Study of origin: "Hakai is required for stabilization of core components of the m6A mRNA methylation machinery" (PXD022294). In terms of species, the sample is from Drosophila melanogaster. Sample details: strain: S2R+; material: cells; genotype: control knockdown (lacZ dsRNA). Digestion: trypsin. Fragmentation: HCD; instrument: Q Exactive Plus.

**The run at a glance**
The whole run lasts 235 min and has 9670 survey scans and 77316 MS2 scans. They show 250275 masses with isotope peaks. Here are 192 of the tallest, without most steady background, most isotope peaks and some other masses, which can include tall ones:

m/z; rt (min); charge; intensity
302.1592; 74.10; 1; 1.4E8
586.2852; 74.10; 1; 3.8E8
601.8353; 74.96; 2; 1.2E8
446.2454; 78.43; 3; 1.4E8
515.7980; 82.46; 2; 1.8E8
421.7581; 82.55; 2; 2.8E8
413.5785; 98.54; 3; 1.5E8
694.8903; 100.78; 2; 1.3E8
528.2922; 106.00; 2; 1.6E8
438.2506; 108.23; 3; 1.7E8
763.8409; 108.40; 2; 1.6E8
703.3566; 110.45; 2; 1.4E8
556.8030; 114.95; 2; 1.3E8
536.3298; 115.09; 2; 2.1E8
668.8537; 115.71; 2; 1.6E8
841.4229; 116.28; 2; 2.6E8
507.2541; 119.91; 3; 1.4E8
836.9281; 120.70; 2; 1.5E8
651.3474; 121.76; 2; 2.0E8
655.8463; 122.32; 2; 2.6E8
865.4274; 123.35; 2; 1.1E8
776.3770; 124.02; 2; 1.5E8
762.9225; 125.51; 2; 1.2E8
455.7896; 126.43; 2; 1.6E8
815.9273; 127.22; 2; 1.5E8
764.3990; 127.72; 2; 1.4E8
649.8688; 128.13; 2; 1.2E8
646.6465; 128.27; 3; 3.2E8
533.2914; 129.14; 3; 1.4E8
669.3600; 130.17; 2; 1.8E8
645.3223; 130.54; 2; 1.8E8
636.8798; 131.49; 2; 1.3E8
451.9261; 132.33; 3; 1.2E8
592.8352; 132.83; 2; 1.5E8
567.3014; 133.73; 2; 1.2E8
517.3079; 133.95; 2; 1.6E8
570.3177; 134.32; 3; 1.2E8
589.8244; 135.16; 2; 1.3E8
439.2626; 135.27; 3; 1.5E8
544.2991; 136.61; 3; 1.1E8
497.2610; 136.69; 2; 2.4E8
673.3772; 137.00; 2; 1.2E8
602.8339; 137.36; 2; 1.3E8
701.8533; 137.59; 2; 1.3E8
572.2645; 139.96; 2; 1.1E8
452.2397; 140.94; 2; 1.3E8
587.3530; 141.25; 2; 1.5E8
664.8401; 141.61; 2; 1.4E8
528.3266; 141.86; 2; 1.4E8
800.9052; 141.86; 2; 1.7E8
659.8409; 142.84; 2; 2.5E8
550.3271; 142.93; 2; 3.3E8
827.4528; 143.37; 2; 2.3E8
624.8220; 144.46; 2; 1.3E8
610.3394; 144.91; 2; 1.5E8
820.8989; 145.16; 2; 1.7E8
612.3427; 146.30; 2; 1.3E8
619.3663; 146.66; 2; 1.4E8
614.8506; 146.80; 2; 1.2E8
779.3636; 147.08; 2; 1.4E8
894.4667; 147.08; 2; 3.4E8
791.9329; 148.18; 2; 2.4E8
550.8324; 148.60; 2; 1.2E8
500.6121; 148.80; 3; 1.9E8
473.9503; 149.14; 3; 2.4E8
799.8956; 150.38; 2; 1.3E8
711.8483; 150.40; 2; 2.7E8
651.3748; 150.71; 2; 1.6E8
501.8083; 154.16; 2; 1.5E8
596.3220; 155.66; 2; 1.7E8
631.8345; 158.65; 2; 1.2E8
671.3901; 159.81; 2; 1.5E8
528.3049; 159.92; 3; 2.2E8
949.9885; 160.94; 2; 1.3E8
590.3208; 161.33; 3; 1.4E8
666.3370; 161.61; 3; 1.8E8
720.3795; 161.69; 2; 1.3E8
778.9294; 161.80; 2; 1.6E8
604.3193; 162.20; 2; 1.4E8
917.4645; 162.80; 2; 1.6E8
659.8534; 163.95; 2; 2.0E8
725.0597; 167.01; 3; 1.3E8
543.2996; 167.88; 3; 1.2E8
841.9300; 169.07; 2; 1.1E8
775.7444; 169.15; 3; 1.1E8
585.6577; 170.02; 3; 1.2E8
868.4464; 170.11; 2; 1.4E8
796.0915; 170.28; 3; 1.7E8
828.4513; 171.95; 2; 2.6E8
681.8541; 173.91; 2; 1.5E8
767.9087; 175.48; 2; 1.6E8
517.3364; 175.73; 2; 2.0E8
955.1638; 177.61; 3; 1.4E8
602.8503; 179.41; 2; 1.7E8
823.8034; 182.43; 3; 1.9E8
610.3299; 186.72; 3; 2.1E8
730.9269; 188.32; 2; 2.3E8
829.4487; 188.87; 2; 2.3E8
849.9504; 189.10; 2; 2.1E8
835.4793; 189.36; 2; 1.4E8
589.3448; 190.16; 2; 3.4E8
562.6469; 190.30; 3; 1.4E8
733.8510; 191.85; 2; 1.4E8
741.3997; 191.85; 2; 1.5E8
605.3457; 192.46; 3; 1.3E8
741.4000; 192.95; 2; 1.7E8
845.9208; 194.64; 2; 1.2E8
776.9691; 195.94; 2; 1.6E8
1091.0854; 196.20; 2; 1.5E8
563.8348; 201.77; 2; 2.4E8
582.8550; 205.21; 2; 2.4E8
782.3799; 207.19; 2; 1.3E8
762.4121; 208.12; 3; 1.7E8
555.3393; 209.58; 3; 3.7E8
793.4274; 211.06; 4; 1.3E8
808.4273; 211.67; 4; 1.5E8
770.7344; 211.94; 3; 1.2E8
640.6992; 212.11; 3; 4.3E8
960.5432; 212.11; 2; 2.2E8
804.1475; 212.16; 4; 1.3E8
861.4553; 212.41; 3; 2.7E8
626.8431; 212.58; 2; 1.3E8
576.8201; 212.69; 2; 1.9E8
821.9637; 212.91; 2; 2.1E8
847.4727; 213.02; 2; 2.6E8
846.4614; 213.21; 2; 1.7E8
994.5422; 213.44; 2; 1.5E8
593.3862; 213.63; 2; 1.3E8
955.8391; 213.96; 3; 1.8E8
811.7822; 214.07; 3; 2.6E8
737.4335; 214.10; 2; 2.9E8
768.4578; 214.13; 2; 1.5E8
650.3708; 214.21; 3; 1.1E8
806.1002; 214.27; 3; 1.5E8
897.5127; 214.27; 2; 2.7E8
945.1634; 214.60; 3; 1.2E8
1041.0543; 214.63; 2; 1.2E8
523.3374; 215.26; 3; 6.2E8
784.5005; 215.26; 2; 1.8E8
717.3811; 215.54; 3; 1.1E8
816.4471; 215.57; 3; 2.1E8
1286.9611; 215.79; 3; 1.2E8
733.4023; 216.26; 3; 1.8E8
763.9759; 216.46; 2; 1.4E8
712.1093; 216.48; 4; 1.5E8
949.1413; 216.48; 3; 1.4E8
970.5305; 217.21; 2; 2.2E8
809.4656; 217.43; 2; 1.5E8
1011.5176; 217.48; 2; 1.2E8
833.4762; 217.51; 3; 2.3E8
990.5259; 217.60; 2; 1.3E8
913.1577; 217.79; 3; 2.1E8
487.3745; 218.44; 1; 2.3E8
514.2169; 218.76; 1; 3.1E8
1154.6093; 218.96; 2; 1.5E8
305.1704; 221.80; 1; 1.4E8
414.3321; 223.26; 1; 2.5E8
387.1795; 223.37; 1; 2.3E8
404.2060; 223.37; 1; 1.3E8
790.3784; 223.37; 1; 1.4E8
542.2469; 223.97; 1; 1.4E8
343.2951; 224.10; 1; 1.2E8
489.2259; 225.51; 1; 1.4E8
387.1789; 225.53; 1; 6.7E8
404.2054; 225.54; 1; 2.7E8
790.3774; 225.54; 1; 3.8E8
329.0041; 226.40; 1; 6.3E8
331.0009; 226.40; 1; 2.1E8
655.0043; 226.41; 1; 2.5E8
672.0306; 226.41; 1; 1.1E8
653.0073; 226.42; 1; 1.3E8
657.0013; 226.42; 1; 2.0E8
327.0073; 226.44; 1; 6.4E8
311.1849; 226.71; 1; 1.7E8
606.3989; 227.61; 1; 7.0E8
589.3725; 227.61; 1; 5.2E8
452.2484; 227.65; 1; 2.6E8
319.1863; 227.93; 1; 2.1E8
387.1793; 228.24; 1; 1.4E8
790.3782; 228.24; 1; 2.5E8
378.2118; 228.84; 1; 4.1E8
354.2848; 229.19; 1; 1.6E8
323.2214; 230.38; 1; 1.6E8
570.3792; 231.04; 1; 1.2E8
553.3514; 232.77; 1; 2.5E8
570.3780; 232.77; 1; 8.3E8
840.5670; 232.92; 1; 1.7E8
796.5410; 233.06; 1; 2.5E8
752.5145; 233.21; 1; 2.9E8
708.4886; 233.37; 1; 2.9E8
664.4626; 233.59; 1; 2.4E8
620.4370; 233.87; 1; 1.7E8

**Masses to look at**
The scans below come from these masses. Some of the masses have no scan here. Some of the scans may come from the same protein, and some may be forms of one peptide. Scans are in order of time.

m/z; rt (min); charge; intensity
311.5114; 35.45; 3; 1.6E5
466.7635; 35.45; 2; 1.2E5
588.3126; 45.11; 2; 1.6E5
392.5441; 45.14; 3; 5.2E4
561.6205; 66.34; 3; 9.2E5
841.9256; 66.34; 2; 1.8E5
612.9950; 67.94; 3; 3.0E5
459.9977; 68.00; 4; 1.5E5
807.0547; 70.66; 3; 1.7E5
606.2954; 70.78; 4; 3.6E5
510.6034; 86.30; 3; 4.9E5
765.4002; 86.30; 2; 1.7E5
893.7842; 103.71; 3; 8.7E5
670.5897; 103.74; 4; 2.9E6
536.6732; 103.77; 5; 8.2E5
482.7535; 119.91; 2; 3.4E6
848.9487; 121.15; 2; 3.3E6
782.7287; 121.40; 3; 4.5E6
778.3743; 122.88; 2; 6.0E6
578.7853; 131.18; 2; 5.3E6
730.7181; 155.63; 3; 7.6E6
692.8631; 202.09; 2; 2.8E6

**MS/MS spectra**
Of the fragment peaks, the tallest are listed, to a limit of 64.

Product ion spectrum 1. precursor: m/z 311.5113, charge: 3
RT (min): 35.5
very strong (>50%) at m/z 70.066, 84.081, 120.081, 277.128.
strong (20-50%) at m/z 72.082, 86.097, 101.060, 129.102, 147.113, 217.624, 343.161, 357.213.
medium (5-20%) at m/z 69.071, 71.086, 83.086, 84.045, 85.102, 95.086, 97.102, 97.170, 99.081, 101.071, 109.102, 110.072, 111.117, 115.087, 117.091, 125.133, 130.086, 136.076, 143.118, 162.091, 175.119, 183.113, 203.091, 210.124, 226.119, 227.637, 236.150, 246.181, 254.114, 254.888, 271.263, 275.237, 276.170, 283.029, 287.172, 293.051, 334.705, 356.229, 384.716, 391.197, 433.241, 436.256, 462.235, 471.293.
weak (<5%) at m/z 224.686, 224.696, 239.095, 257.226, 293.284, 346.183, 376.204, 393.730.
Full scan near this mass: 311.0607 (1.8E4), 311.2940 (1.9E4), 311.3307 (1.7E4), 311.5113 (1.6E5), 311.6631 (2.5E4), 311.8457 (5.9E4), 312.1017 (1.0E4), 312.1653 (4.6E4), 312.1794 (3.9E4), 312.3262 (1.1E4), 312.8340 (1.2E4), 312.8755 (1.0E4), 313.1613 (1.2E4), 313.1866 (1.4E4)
Candidate peptides:
1. FKDAPQVK (prob. 0.98)
Source protein: RE12428p (fra-RA, C3KGI5)
Fragment matches: y1 +K = 147.113; y2 +V = 246.181; y4 +PQ = 471.293; y4 2+ = 236.150; b2 +FK = 276.170; b3 +D = 391.197; b4 +A = 462.235; y1-H2O = 129.102; y1-NH3 = 130.086; y3-H2O = 356.229; y3-NH3 = 357.213; y4-NH3 2+ = 227.637; y7-NH3 2+ = 384.716; immonium P = 70.066; immonium V = 72.082; immonium Q-NH3 = 84.045; immonium K-NH3 = 84.081; immonium Q = 101.071; immonium F = 120.081

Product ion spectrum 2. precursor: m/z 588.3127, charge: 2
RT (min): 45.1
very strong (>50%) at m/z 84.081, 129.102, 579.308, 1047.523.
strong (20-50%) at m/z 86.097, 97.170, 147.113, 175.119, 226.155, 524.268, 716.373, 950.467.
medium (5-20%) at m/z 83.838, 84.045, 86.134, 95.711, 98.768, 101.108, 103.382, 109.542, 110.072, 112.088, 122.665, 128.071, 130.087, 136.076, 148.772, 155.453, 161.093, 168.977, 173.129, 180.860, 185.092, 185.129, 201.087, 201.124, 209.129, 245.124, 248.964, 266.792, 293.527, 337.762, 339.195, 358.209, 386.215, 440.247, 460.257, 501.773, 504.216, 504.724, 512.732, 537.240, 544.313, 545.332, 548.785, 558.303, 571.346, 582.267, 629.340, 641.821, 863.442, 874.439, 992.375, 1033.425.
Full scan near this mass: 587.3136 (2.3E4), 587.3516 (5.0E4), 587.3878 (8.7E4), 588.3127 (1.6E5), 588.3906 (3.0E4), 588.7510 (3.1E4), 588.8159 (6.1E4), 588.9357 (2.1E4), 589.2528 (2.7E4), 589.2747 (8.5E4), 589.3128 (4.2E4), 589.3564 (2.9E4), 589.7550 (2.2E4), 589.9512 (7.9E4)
Candidate peptides:
1. KPSFSAATPNR (prob. 0.99)
Source protein: RE12428p (fra-RA, C3KGI5)
Fragment matches: y1 +R = 175.119; y3 +PN = 386.215; y5 +AT = 558.303; y6 +A = 629.340; y7 +S = 716.373; y8 +F = 863.442; y9 +S = 950.467; y10 +P = 1047.523; y10 2+ = 524.268; b2 +KP = 226.155; b4 +SF = 460.257; b2-NH3 = 209.129; a1 = 101.108; p-H2O 2+ = 579.308; immonium K-NH3 = 84.081; immonium R-NH3 = 112.088

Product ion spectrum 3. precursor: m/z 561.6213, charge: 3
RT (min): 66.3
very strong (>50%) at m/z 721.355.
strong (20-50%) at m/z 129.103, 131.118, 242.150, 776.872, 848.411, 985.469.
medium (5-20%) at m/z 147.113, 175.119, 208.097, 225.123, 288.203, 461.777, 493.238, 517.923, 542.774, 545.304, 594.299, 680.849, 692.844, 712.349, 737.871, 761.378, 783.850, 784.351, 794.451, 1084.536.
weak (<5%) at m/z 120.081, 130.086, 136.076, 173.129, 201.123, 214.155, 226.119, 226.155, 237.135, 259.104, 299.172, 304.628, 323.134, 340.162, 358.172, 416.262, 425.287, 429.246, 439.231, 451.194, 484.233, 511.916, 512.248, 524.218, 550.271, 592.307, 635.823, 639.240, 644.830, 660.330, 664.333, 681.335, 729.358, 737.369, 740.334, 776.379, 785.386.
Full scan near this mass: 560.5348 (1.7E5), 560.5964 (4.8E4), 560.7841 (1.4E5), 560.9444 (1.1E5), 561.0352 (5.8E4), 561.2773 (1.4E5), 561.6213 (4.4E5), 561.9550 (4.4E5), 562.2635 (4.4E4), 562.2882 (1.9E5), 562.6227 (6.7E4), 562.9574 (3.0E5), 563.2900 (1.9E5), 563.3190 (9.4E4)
Candidate peptides:
1. LQGGGSVVHSTDEIQR (prob. 0.99)
Source protein: RE12428p (fra-RA, C3KGI5)
Fragment matches: y1 +R = 175.119; y3 +IQ = 416.262; y4 +E = 545.304; y5 +D = 660.330; y6 +T = 761.378; y7 +S = 848.411; y8 +H = 985.469; y8 2+ = 493.238; y9 +V = 1084.536; y9 2+ = 542.774; y10 2+ +V = 592.307; y11 2+ +S = 635.823; y12 2+ +G = 664.333; y13 2+ +G = 692.844; y14 2+ +G = 721.355; y15 2+ +Q = 785.386; b2 +LQ = 242.150; b3 +G = 299.172; y8-H2O 2+ = 484.233; y14-H2O 2+ = 712.349; y15-H2O 2+ = 776.379; y15-NH3 2+ = 776.872; b2-NH3 = 225.123; a2 = 214.155; VH internal = 237.135; GGGS internal = 259.104

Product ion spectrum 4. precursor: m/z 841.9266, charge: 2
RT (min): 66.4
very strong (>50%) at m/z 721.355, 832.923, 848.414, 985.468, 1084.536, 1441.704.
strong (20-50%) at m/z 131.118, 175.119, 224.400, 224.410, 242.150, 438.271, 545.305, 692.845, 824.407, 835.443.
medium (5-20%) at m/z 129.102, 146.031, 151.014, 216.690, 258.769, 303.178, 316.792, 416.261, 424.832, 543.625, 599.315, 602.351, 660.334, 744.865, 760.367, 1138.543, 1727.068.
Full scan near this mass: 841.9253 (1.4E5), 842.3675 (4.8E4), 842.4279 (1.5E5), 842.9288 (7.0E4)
The same neutral mass as scan 3, at another charge and at about the same time. Recurring here: that scan's y3, y4, y5, y7, y8, y9, y13 2+ and y14 2+.
Candidate peptides:
1. LQGGGSVVHSTDEIQR (prob. 0.99)
Source protein: RE12428p (fra-RA, C3KGI5)
Fragment matches: y1 +R = 175.119; y2 +Q = 303.178; y3 +I = 416.261; y4 +E = 545.305; y5 +D = 660.334; y7 +ST = 848.414; y8 +H = 985.468; y9 +V = 1084.536; y13 2+ = 692.845; y14 +G = 1441.704; y14 2+ = 721.355; b2 +LQ = 242.150; b7 = 599.315; b9 +VH = 835.443; b12 +STD = 1138.543; p-H2O 2+ = 832.923

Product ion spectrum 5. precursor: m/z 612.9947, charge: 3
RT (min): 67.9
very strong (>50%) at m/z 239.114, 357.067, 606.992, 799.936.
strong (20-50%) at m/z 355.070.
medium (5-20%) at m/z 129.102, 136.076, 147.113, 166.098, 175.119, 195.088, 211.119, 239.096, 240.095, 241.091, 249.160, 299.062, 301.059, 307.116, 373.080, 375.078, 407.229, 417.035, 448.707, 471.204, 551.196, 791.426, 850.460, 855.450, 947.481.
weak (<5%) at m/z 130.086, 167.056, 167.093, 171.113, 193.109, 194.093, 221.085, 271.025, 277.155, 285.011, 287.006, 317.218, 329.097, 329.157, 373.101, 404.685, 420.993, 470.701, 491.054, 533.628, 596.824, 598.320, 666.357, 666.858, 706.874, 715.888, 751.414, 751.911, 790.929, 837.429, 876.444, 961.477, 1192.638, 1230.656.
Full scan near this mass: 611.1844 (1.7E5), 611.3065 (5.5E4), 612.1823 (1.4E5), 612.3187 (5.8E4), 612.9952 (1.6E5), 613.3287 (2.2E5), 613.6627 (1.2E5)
Candidate peptides:
1. HTPAVTIRPQNQSPYK (prob. 0.99)
Source protein: RE12428p (fra-RA, C3KGI5)
Fragment matches: y1 +K = 147.113; y3 +PY = 407.229; y8 = 961.477; y10 +IR = 1230.656; y11 2+ +T = 666.357; y13 2+ +AV = 751.414; y14 2+ +P = 799.936; y14 3+ = 533.628; y15 2+ +T = 850.460; b2 +HT = 239.114; y1-H2O = 129.102; y1-NH3 = 130.086; y14-H2O 2+ = 790.929; y14-NH3 2+ = 791.426; b13-H2O 2+ = 706.874; b15-NH3 2+ = 837.429; a2 = 211.119; p-H2O 3+ = 606.992; AV internal = 171.113; immonium Y = 136.076; y11 2+ M+1 = 666.858; y13 2+ M+1 = 751.911

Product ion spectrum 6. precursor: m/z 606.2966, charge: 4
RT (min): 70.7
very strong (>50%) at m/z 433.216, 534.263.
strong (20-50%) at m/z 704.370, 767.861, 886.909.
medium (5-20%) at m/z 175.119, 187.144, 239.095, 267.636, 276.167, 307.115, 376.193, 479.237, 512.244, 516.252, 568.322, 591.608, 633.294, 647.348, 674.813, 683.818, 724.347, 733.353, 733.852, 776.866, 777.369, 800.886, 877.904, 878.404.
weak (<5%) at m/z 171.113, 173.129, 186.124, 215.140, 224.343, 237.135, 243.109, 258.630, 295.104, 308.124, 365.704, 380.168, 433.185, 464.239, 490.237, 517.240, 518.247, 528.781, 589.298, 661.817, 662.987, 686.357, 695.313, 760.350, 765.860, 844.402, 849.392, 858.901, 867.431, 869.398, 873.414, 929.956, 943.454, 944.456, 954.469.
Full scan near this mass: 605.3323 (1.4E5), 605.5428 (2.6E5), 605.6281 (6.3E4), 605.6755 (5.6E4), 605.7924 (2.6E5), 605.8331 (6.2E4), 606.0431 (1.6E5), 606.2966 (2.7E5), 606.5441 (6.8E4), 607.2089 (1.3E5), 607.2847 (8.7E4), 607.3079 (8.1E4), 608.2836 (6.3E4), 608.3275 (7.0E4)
Candidate peptides:
1. NQHVTDNRHYTVSYGITGSNR with an M+3 precursor (prob. 0.99)
Source protein: RE12428p (fra-RA, C3KGI5)
Fragment matches: y1 +R = 175.119; y3 +SN = 376.193; y4 +G = 433.216; y5 +T = 534.263; y5 2+ = 267.636; y6 +I = 647.348; y7 +G = 704.370; y8 +Y = 867.431; y9 +S = 954.469; b2 +NQ = 243.109; b3 +H = 380.168; b4 +V = 479.237; b6 +TD = 695.313; b10 2+ = 633.294; b11 2+ +T = 683.818; b12 2+ +V = 733.353; b13 2+ +S = 776.866; b13 3+ = 518.247; b15 2+ +YG = 886.909; b15 3+ = 591.608; b16 2+ +I = 943.454; b17 3+ +T = 662.987; y5-H2O = 516.252; y5-NH3 = 517.240; y5-H2O 2+ = 258.630; y7-H2O = 686.357; b11-H2O 2+ = 674.813; b12-H2O 2+ = 724.347; b13-H2O 2+ = 767.861; b14-H2O 2+ = 849.392; b15-H2O 2+ = 877.904; b15-NH3 2+ = 878.404; GI internal = 171.113; IT-CO internal = 187.144; IT internal = 215.140; HV internal = 237.135; SYG internal = 308.124; b12 2+ M+1 = 733.852; b13 2+ M+1 = 777.369

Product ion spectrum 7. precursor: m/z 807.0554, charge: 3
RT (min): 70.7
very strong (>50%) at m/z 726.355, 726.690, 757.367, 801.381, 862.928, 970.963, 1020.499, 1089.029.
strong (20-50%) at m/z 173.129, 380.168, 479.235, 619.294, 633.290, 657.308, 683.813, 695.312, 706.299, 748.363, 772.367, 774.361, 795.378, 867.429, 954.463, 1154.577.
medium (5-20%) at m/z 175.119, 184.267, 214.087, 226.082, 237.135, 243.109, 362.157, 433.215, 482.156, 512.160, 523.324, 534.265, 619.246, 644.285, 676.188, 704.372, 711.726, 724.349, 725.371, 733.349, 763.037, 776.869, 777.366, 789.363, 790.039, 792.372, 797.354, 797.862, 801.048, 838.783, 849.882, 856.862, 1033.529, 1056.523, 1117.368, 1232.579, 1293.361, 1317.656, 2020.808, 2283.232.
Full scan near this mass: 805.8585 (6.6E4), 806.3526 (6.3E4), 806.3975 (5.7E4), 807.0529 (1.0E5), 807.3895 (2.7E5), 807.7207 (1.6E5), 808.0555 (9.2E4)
Candidate peptides:
1. NQHVTDNRHYTVSYGITGSNR (prob. 0.99)
Source protein: RE12428p (fra-RA, C3KGI5)
Fragment matches: y1 +R = 175.119; y4 +GSN = 433.215; y5 +T = 534.265; y7 +GI = 704.372; y8 +Y = 867.429; y9 +S = 954.463; y11 +TV = 1154.577; y12 +Y = 1317.656; y15 2+ +NRH = 862.928; y17 2+ +TD = 970.963; y18 2+ +V = 1020.499; y19 2+ +H = 1089.029; y19 3+ = 726.355; b2 +NQ = 243.109; b3 +H = 380.168; b4 +V = 479.235; b6 +TD = 695.312; b10 2+ = 633.290; b11 2+ +T = 683.813; b12 2+ +V = 733.349; b13 2+ +S = 776.869; b2-NH3 = 226.082; b3-H2O = 362.157; b12-H2O 2+ = 724.349; b14-NH3 2+ = 849.882; p-H2O 3+ = 801.048; p-NH3 3+ = 801.381; HV internal = 237.135; y19 3+ M+1 = 726.690; b13 2+ M+1 = 777.366

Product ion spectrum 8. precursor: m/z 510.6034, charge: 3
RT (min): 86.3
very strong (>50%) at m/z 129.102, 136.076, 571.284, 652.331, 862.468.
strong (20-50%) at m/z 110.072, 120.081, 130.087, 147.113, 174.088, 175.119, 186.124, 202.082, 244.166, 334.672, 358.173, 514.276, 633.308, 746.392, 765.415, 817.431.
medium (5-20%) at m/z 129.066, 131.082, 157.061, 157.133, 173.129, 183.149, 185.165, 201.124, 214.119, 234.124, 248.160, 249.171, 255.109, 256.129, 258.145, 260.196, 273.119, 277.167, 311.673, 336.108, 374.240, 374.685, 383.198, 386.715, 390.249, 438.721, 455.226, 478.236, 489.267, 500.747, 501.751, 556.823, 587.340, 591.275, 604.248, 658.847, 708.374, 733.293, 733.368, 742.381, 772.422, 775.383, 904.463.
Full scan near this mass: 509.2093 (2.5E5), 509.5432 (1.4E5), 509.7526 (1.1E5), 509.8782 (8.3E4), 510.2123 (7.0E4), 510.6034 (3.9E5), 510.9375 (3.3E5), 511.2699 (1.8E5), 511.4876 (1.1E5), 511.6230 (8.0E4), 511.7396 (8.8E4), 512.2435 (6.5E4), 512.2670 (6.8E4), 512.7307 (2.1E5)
Candidate peptides:
1. NVKGDGPPIYDNIK (prob. 0.99)
Source protein: RE12428p (fra-RA, C3KGI5)
Fragment matches: y1 +K = 147.113; y2 +I = 260.196; y3 +N = 374.240; y4 +D = 489.267; y5 +Y = 652.331; y6 +I = 765.415; y7 +P = 862.468; y12 2+ = 658.847; y13 2+ +V = 708.374; b2 +NV = 214.119; b6 = 571.284; b7 2+ +P = 334.672; b8 2+ +P = 383.198; y1-H2O = 129.102; y1-NH3 = 130.087; b8-NH3 2+ = 374.685; a2 = 186.124; KGDG internal = 358.173; immonium Y = 136.076

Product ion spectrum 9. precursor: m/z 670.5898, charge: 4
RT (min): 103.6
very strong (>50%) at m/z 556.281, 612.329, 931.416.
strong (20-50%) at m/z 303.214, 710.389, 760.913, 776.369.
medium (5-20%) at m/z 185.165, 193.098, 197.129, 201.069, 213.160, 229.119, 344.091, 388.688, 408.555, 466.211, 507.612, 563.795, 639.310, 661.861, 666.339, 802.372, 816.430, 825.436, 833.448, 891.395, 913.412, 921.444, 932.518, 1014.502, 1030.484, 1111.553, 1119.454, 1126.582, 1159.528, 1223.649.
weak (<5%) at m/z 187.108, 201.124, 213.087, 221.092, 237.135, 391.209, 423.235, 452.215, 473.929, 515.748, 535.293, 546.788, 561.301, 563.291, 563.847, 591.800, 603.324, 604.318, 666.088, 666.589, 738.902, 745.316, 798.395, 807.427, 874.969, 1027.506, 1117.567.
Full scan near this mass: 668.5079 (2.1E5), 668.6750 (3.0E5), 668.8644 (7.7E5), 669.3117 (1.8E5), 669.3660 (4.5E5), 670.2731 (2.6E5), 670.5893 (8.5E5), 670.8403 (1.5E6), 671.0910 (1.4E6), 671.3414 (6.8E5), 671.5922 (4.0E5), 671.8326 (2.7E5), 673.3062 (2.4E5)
Candidate peptides:
1. SVVHSEYEVETPVPGHVTNSLDKR (prob. 0.99)
Source protein: RE12428p (fra-RA, C3KGI5)
Fragment matches: y2 +KR = 303.214; y7 = 833.448; y8 +V = 932.518; y9 2+ +H = 535.293; y11 +PG = 1223.649; y11 2+ = 612.329; y11 3+ = 408.555; y12 2+ +V = 661.861; y13 2+ +P = 710.389; y13 3+ = 473.929; y14 2+ +T = 760.913; y14 3+ = 507.612; y15 2+ +E = 825.436; y16 2+ +V = 874.969; b2 +SV = 187.108; b4 +VH = 423.235; b6 +SE = 639.310; b7 +Y = 802.372; b8 +E = 931.416; b8 2+ = 466.211; b9 +V = 1030.484; b9 2+ = 515.748; b10 +E = 1159.528; y11-H2O 2+ = 603.324; b8-H2O = 913.412; p-H2O 4+ = 666.088; p-NH3 4+ = 666.339; PV internal = 197.129; VT internal = 201.124; EV internal = 229.119; VH internal = 237.135; VPGH internal = 391.209; p-NH3 4+ M+1 = 666.589

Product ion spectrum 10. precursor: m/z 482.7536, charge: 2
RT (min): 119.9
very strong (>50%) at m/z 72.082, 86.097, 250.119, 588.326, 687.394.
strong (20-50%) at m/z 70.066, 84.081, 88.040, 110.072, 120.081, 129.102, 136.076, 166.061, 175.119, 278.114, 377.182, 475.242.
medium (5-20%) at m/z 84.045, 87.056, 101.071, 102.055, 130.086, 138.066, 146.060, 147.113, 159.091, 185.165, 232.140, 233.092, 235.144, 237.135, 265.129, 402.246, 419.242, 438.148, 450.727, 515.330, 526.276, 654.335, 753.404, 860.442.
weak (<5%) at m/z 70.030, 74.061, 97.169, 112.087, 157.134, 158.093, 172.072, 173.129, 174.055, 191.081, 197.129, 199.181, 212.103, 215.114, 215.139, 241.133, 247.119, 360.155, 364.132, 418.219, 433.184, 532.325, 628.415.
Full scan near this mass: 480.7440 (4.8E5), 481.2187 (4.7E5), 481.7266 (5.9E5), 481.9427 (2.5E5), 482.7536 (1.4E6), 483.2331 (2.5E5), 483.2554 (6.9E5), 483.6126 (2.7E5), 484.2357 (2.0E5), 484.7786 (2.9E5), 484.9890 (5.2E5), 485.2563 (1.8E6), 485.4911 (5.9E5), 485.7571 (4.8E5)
Candidate peptides:
1. NYVLGWGR (prob. 0.99)
Source protein: RE12428p (fra-RA, C3KGI5)
Fragment matches: y1 +R = 175.119; y2 +G = 232.140; y3 +W = 418.219; y4 +G = 475.242; y5 +L = 588.326; y6 +V = 687.394; b2 +NY = 278.114; b3 +V = 377.182; y1-NH3 = 158.093; y2-NH3 = 215.114; b3-NH3 = 360.155; a1 = 87.056; a2 = 250.119; immonium V = 72.082; immonium L/I = 86.097; immonium R-NH3 = 112.087; immonium Y = 136.076; immonium W = 159.091

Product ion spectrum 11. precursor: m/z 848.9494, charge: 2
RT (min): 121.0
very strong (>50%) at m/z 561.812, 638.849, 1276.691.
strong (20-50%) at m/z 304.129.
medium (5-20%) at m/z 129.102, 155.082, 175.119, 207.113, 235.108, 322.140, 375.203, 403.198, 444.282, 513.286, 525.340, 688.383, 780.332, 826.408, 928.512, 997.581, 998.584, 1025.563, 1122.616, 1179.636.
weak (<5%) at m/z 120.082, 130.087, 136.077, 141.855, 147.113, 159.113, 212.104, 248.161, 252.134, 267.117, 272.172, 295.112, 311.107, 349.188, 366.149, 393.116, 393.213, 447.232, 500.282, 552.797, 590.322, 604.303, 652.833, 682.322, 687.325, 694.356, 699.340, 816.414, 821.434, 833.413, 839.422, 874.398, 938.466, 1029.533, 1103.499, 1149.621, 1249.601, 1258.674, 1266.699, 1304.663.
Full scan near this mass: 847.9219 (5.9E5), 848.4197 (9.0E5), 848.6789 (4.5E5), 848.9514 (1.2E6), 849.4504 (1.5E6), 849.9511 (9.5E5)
Candidate peptides:
1. SFSVPGPPPTGGATPVTK (prob. 0.99)
Source protein: RE12428p (fra-RA, C3KGI5)
Fragment matches: y1 +K = 147.113; y2 +T = 248.161; y4 +PV = 444.282; y10 = 928.512; y11 +P = 1025.563; y11 2+ = 513.286; y12 +P = 1122.616; y12 2+ = 561.812; y13 +G = 1179.636; y13 2+ = 590.322; y14 +P = 1276.691; y14 2+ = 638.849; y15 2+ +V = 688.383; b2 +SF = 235.108; b3 +S = 322.140; y1-H2O = 129.102; y1-NH3 = 130.087; y14-H2O = 1258.674; b3-H2O = 304.129; b4-H2O = 403.198; a2 = 207.113; PG internal = 155.082; PGP internal = 252.134; PGPP internal = 349.188; PPPT internal = 393.213; immonium F = 120.082

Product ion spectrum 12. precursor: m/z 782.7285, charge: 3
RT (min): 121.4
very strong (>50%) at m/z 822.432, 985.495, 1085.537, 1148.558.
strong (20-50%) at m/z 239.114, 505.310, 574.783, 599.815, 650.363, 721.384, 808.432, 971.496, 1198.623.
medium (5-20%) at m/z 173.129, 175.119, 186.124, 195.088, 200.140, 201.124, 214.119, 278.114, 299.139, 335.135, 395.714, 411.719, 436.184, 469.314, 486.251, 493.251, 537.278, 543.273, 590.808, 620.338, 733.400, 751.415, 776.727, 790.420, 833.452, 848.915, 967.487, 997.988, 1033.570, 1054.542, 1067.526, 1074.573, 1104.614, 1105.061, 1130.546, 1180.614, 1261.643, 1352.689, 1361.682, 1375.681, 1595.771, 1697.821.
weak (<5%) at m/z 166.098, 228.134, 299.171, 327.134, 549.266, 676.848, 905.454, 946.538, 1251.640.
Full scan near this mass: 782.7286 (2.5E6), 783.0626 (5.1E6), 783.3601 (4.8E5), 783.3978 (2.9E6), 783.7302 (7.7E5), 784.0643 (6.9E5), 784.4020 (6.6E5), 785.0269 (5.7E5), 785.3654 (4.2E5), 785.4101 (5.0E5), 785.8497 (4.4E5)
Candidate peptides:
1. HTLGQITGYNIYYTTDTTKR (prob. 0.99)
Source protein: RE12428p (fra-RA, C3KGI5)
Fragment matches: y1 +R = 175.119; y4 +TTK = 505.310; y5 +D = 620.338; y6 +T = 721.384; y7 +T = 822.432; y7 2+ = 411.719; y8 +Y = 985.495; y8 2+ = 493.251; y9 +Y = 1148.558; y9 2+ = 574.783; y10 +I = 1261.643; y11 +N = 1375.681; y13 +GY = 1595.771; y14 2+ +T = 848.915; y15 2+ +I = 905.454; y17 2+ +GQ = 997.988; y18 2+ +L = 1054.542; y19 2+ +T = 1105.061; b2 +HT = 239.114; b5 +LGQ = 537.278; b6 +I = 650.363; b7 +T = 751.415; b8 +G = 808.432; b9 +Y = 971.496; b9 2+ = 486.251; b10 +N = 1085.537; b10 2+ = 543.273; b11 +I = 1198.623; b11 2+ = 599.815; b12 +Y = 1361.682; y8-H2O = 967.487; y9-H2O = 1130.546; b7-H2O = 733.400; b8-H2O = 790.420; b8-H2O 2+ = 395.714; b10-H2O = 1067.526; b11-H2O = 1180.614; b11-H2O 2+ = 590.808; p-H2O 3+ = 776.727; NI-CO internal = 200.140; NI internal = 228.134; YN internal = 278.114; YY-CO internal = 299.139; LGQ internal = 299.171; YY internal = 327.134; GYN internal = 335.135; TGYN internal = 436.184

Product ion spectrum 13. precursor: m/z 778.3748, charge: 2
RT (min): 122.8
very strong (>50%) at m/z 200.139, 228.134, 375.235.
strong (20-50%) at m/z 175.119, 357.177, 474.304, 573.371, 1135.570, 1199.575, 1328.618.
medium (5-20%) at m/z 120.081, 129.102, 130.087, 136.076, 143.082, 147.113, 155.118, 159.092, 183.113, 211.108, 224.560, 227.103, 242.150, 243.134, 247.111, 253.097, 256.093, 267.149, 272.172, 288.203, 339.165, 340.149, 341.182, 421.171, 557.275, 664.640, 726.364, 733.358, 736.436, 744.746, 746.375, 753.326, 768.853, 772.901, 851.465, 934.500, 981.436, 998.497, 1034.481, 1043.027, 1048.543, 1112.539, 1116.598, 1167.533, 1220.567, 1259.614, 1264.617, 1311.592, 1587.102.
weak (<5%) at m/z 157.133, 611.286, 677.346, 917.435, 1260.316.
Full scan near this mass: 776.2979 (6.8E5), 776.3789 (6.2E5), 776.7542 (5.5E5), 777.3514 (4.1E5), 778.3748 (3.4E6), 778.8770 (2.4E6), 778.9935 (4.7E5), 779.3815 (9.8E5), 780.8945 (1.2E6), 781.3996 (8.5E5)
Candidate peptides:
1. NLESNM[Oxidation]DYVVSLR (prob. 0.99)
Source protein: RE12428p (fra-RA, C3KGI5)
Fragment matches: y1 +R = 175.119; y2 +L = 288.203; y3 +S = 375.235; y4 +V = 474.304; y5 +V = 573.371; y6 +Y = 736.436; y7 +D = 851.465; y8 +M[Oxidation] = 998.497; y9 +N = 1112.539; y10 +S = 1199.575; y11 +E = 1328.618; b2 +NL = 228.134; b3 +E = 357.177; y8-CH4SO = 934.500; y9-CH4SO = 1048.543; y10-CH4SO = 1135.570; y11-CH4SO = 1264.617; y11-NH3 = 1311.592; b2-NH3 = 211.108; b3-H2O = 339.165; b3-NH3 = 340.149; a2 = 200.139; p-CH4SO 2+ = 746.375; LE internal = 243.134; immonium Y = 136.076

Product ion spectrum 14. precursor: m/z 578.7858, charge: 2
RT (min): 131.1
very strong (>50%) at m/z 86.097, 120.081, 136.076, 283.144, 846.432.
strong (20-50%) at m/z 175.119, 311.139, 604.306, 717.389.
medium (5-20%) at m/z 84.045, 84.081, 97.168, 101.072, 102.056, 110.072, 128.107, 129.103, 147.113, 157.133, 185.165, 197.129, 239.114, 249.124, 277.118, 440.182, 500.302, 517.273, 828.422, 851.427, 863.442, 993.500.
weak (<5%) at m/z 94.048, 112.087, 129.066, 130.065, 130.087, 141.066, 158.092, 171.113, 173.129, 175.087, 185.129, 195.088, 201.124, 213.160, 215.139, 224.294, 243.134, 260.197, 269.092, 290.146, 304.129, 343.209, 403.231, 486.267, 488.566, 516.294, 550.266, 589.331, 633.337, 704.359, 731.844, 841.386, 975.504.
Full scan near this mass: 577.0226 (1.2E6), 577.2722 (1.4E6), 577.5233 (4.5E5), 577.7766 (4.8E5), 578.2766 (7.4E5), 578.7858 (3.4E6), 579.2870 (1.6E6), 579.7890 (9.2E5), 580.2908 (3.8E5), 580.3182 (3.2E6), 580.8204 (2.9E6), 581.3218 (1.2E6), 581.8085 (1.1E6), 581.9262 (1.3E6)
Candidate peptides:
1. YFELSNLDR (prob. 0.99)
Source protein: RE12428p (fra-RA, C3KGI5)
Fragment matches: y1 +R = 175.119; y2 +D = 290.146; y3 +L = 403.231; y4 +N = 517.273; y5 +S = 604.306; y6 +L = 717.389; y7 +E = 846.432; y8 +F = 993.500; b2 +YF = 311.139; b3 +E = 440.182; y1-NH3 = 158.092; y7-H2O = 828.422; a2 = 283.144; LS-CO internal = 173.129; LS internal = 201.124; EL-CO internal = 215.139; EL internal = 243.134; FE-CO internal = 249.124; FE internal = 277.118; immonium E-H2O = 84.045; immonium L/I = 86.097; immonium E = 102.056; immonium R-NH3 = 112.087; immonium F = 120.081; immonium Y = 136.076

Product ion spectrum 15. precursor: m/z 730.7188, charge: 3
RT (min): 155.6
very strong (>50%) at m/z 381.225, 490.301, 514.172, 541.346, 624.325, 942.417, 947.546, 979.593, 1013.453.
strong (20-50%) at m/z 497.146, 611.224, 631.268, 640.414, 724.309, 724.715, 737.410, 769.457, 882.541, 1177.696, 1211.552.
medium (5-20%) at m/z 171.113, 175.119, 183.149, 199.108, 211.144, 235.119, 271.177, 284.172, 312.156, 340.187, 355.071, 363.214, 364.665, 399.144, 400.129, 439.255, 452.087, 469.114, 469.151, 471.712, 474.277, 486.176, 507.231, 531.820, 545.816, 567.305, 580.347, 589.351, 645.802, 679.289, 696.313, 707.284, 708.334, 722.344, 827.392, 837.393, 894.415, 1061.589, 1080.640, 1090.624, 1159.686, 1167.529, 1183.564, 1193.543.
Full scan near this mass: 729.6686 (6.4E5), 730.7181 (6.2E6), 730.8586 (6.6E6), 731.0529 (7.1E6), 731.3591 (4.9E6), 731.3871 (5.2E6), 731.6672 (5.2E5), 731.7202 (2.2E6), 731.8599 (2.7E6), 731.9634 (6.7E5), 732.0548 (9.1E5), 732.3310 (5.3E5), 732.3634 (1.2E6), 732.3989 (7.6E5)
Candidate peptides:
1. TRDEEPVDAPTPLEVPVGLR (prob. 0.99)
Source protein: RE12428p (fra-RA, C3KGI5)
Fragment matches: y1 +R = 175.119; y5 = 541.346; y5 2+ = 271.177; y6 +V = 640.414; y7 +E = 769.457; y8 +L = 882.541; y9 +P = 979.593; y9 2+ = 490.301; y10 +T = 1080.640; y11 +P = 1177.696; y11 2+ = 589.351; b5 = 631.268; b6 2+ +P = 364.665; b7 +V = 827.392; b8 +D = 942.417; b8 2+ = 471.712; b9 +A = 1013.453; b9 2+ = 507.231; b11 +PT = 1211.552; y10-H2O 2+ = 531.820; y11-H2O = 1159.686; y11-H2O 2+ = 580.347; b11-H2O = 1193.543; b12-H2O 2+ = 645.802; a11 = 1183.564; p-H2O 3+ = 724.715; GL internal = 171.113; PL-CO internal = 183.149; PT internal = 199.108; PL internal = 211.144; PVD internal = 312.156; PLE internal = 340.187; PLEV internal = 439.255
Further peaks fit a co-eluting peptide: C[Nethylmaleimide]GNNPLIGWPHK/2 at m/z 730.86, with y2 = 284.172; y3 = 381.225; b3 = 400.129; b4 = 514.172; y4 = 567.305; b5 = 611.224; y5 = 624.325; b6 = 724.309; y6 = 737.410; b7 = 837.393; b8 = 894.415; y8 = 947.546; y9 = 1061.589

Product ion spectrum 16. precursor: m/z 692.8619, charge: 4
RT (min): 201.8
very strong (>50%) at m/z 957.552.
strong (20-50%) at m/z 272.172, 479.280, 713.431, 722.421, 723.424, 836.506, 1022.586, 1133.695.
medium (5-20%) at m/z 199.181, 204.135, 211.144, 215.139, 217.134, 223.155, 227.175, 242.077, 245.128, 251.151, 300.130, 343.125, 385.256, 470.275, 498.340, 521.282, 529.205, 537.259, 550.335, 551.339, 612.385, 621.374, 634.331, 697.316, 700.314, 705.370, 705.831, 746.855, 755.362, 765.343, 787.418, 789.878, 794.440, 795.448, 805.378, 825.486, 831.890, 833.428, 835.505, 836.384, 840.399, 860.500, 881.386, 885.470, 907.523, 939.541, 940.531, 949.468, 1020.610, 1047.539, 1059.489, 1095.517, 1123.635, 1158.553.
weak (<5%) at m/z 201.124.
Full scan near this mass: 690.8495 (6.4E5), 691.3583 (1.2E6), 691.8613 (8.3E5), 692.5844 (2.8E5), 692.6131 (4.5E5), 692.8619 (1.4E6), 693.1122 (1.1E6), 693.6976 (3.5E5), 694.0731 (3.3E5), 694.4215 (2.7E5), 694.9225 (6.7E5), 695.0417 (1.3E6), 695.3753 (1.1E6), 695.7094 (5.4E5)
Candidate peptides: none found

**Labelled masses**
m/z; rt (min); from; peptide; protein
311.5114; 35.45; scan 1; FKDAPQVK; fra-RA
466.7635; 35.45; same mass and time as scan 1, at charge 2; FKDAPQVK; fra-RA
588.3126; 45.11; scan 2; KPSFSAATPNR; fra-RA
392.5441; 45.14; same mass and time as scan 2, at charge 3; KPSFSAATPNR; fra-RA
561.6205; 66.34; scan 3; LQGGGSVVHSTDEIQR; fra-RA
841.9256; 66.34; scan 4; LQGGGSVVHSTDEIQR; fra-RA
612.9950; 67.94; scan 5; HTPAVTIRPQNQSPYK; fra-RA
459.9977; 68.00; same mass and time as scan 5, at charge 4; HTPAVTIRPQNQSPYK; fra-RA
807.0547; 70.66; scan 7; NQHVTDNRHYTVSYGITGSNR; fra-RA
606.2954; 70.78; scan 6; NQHVTDNRHYTVSYGITGSNR with an M+3 precursor; fra-RA
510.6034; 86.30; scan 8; NVKGDGPPIYDNIK; fra-RA
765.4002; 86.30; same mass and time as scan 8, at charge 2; NVKGDGPPIYDNIK; fra-RA
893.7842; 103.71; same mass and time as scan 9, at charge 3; SVVHSEYEVETPVPGHVTNSLDKR; fra-RA
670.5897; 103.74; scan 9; SVVHSEYEVETPVPGHVTNSLDKR; fra-RA
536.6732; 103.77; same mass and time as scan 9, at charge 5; SVVHSEYEVETPVPGHVTNSLDKR; fra-RA
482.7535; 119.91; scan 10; NYVLGWGR; fra-RA
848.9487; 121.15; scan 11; SFSVPGPPPTGGATPVTK; fra-RA
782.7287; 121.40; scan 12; HTLGQITGYNIYYTTDTTKR; fra-RA
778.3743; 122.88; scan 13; NLESNM[Oxidation]DYVVSLR; fra-RA
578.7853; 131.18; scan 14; YFELSNLDR; fra-RA
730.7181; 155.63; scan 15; TRDEEPVDAPTPLEVPVGLR; fra-RA
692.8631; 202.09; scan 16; unlabelled; -

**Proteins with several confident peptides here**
- Scans 1, 2, 3, 4, 5, 6, 7, 8, 9, 10, 11, 12, 13, 14 and 15: 13 peptides of RE12428p (fra-RA, C3KGI5). These scans cover residues 847-854, 862-870, 939-946, 967-979, 982-1015, 1036-1056, 1134-1153, 1315-1338 and 1432-1492 of its 1526 residues.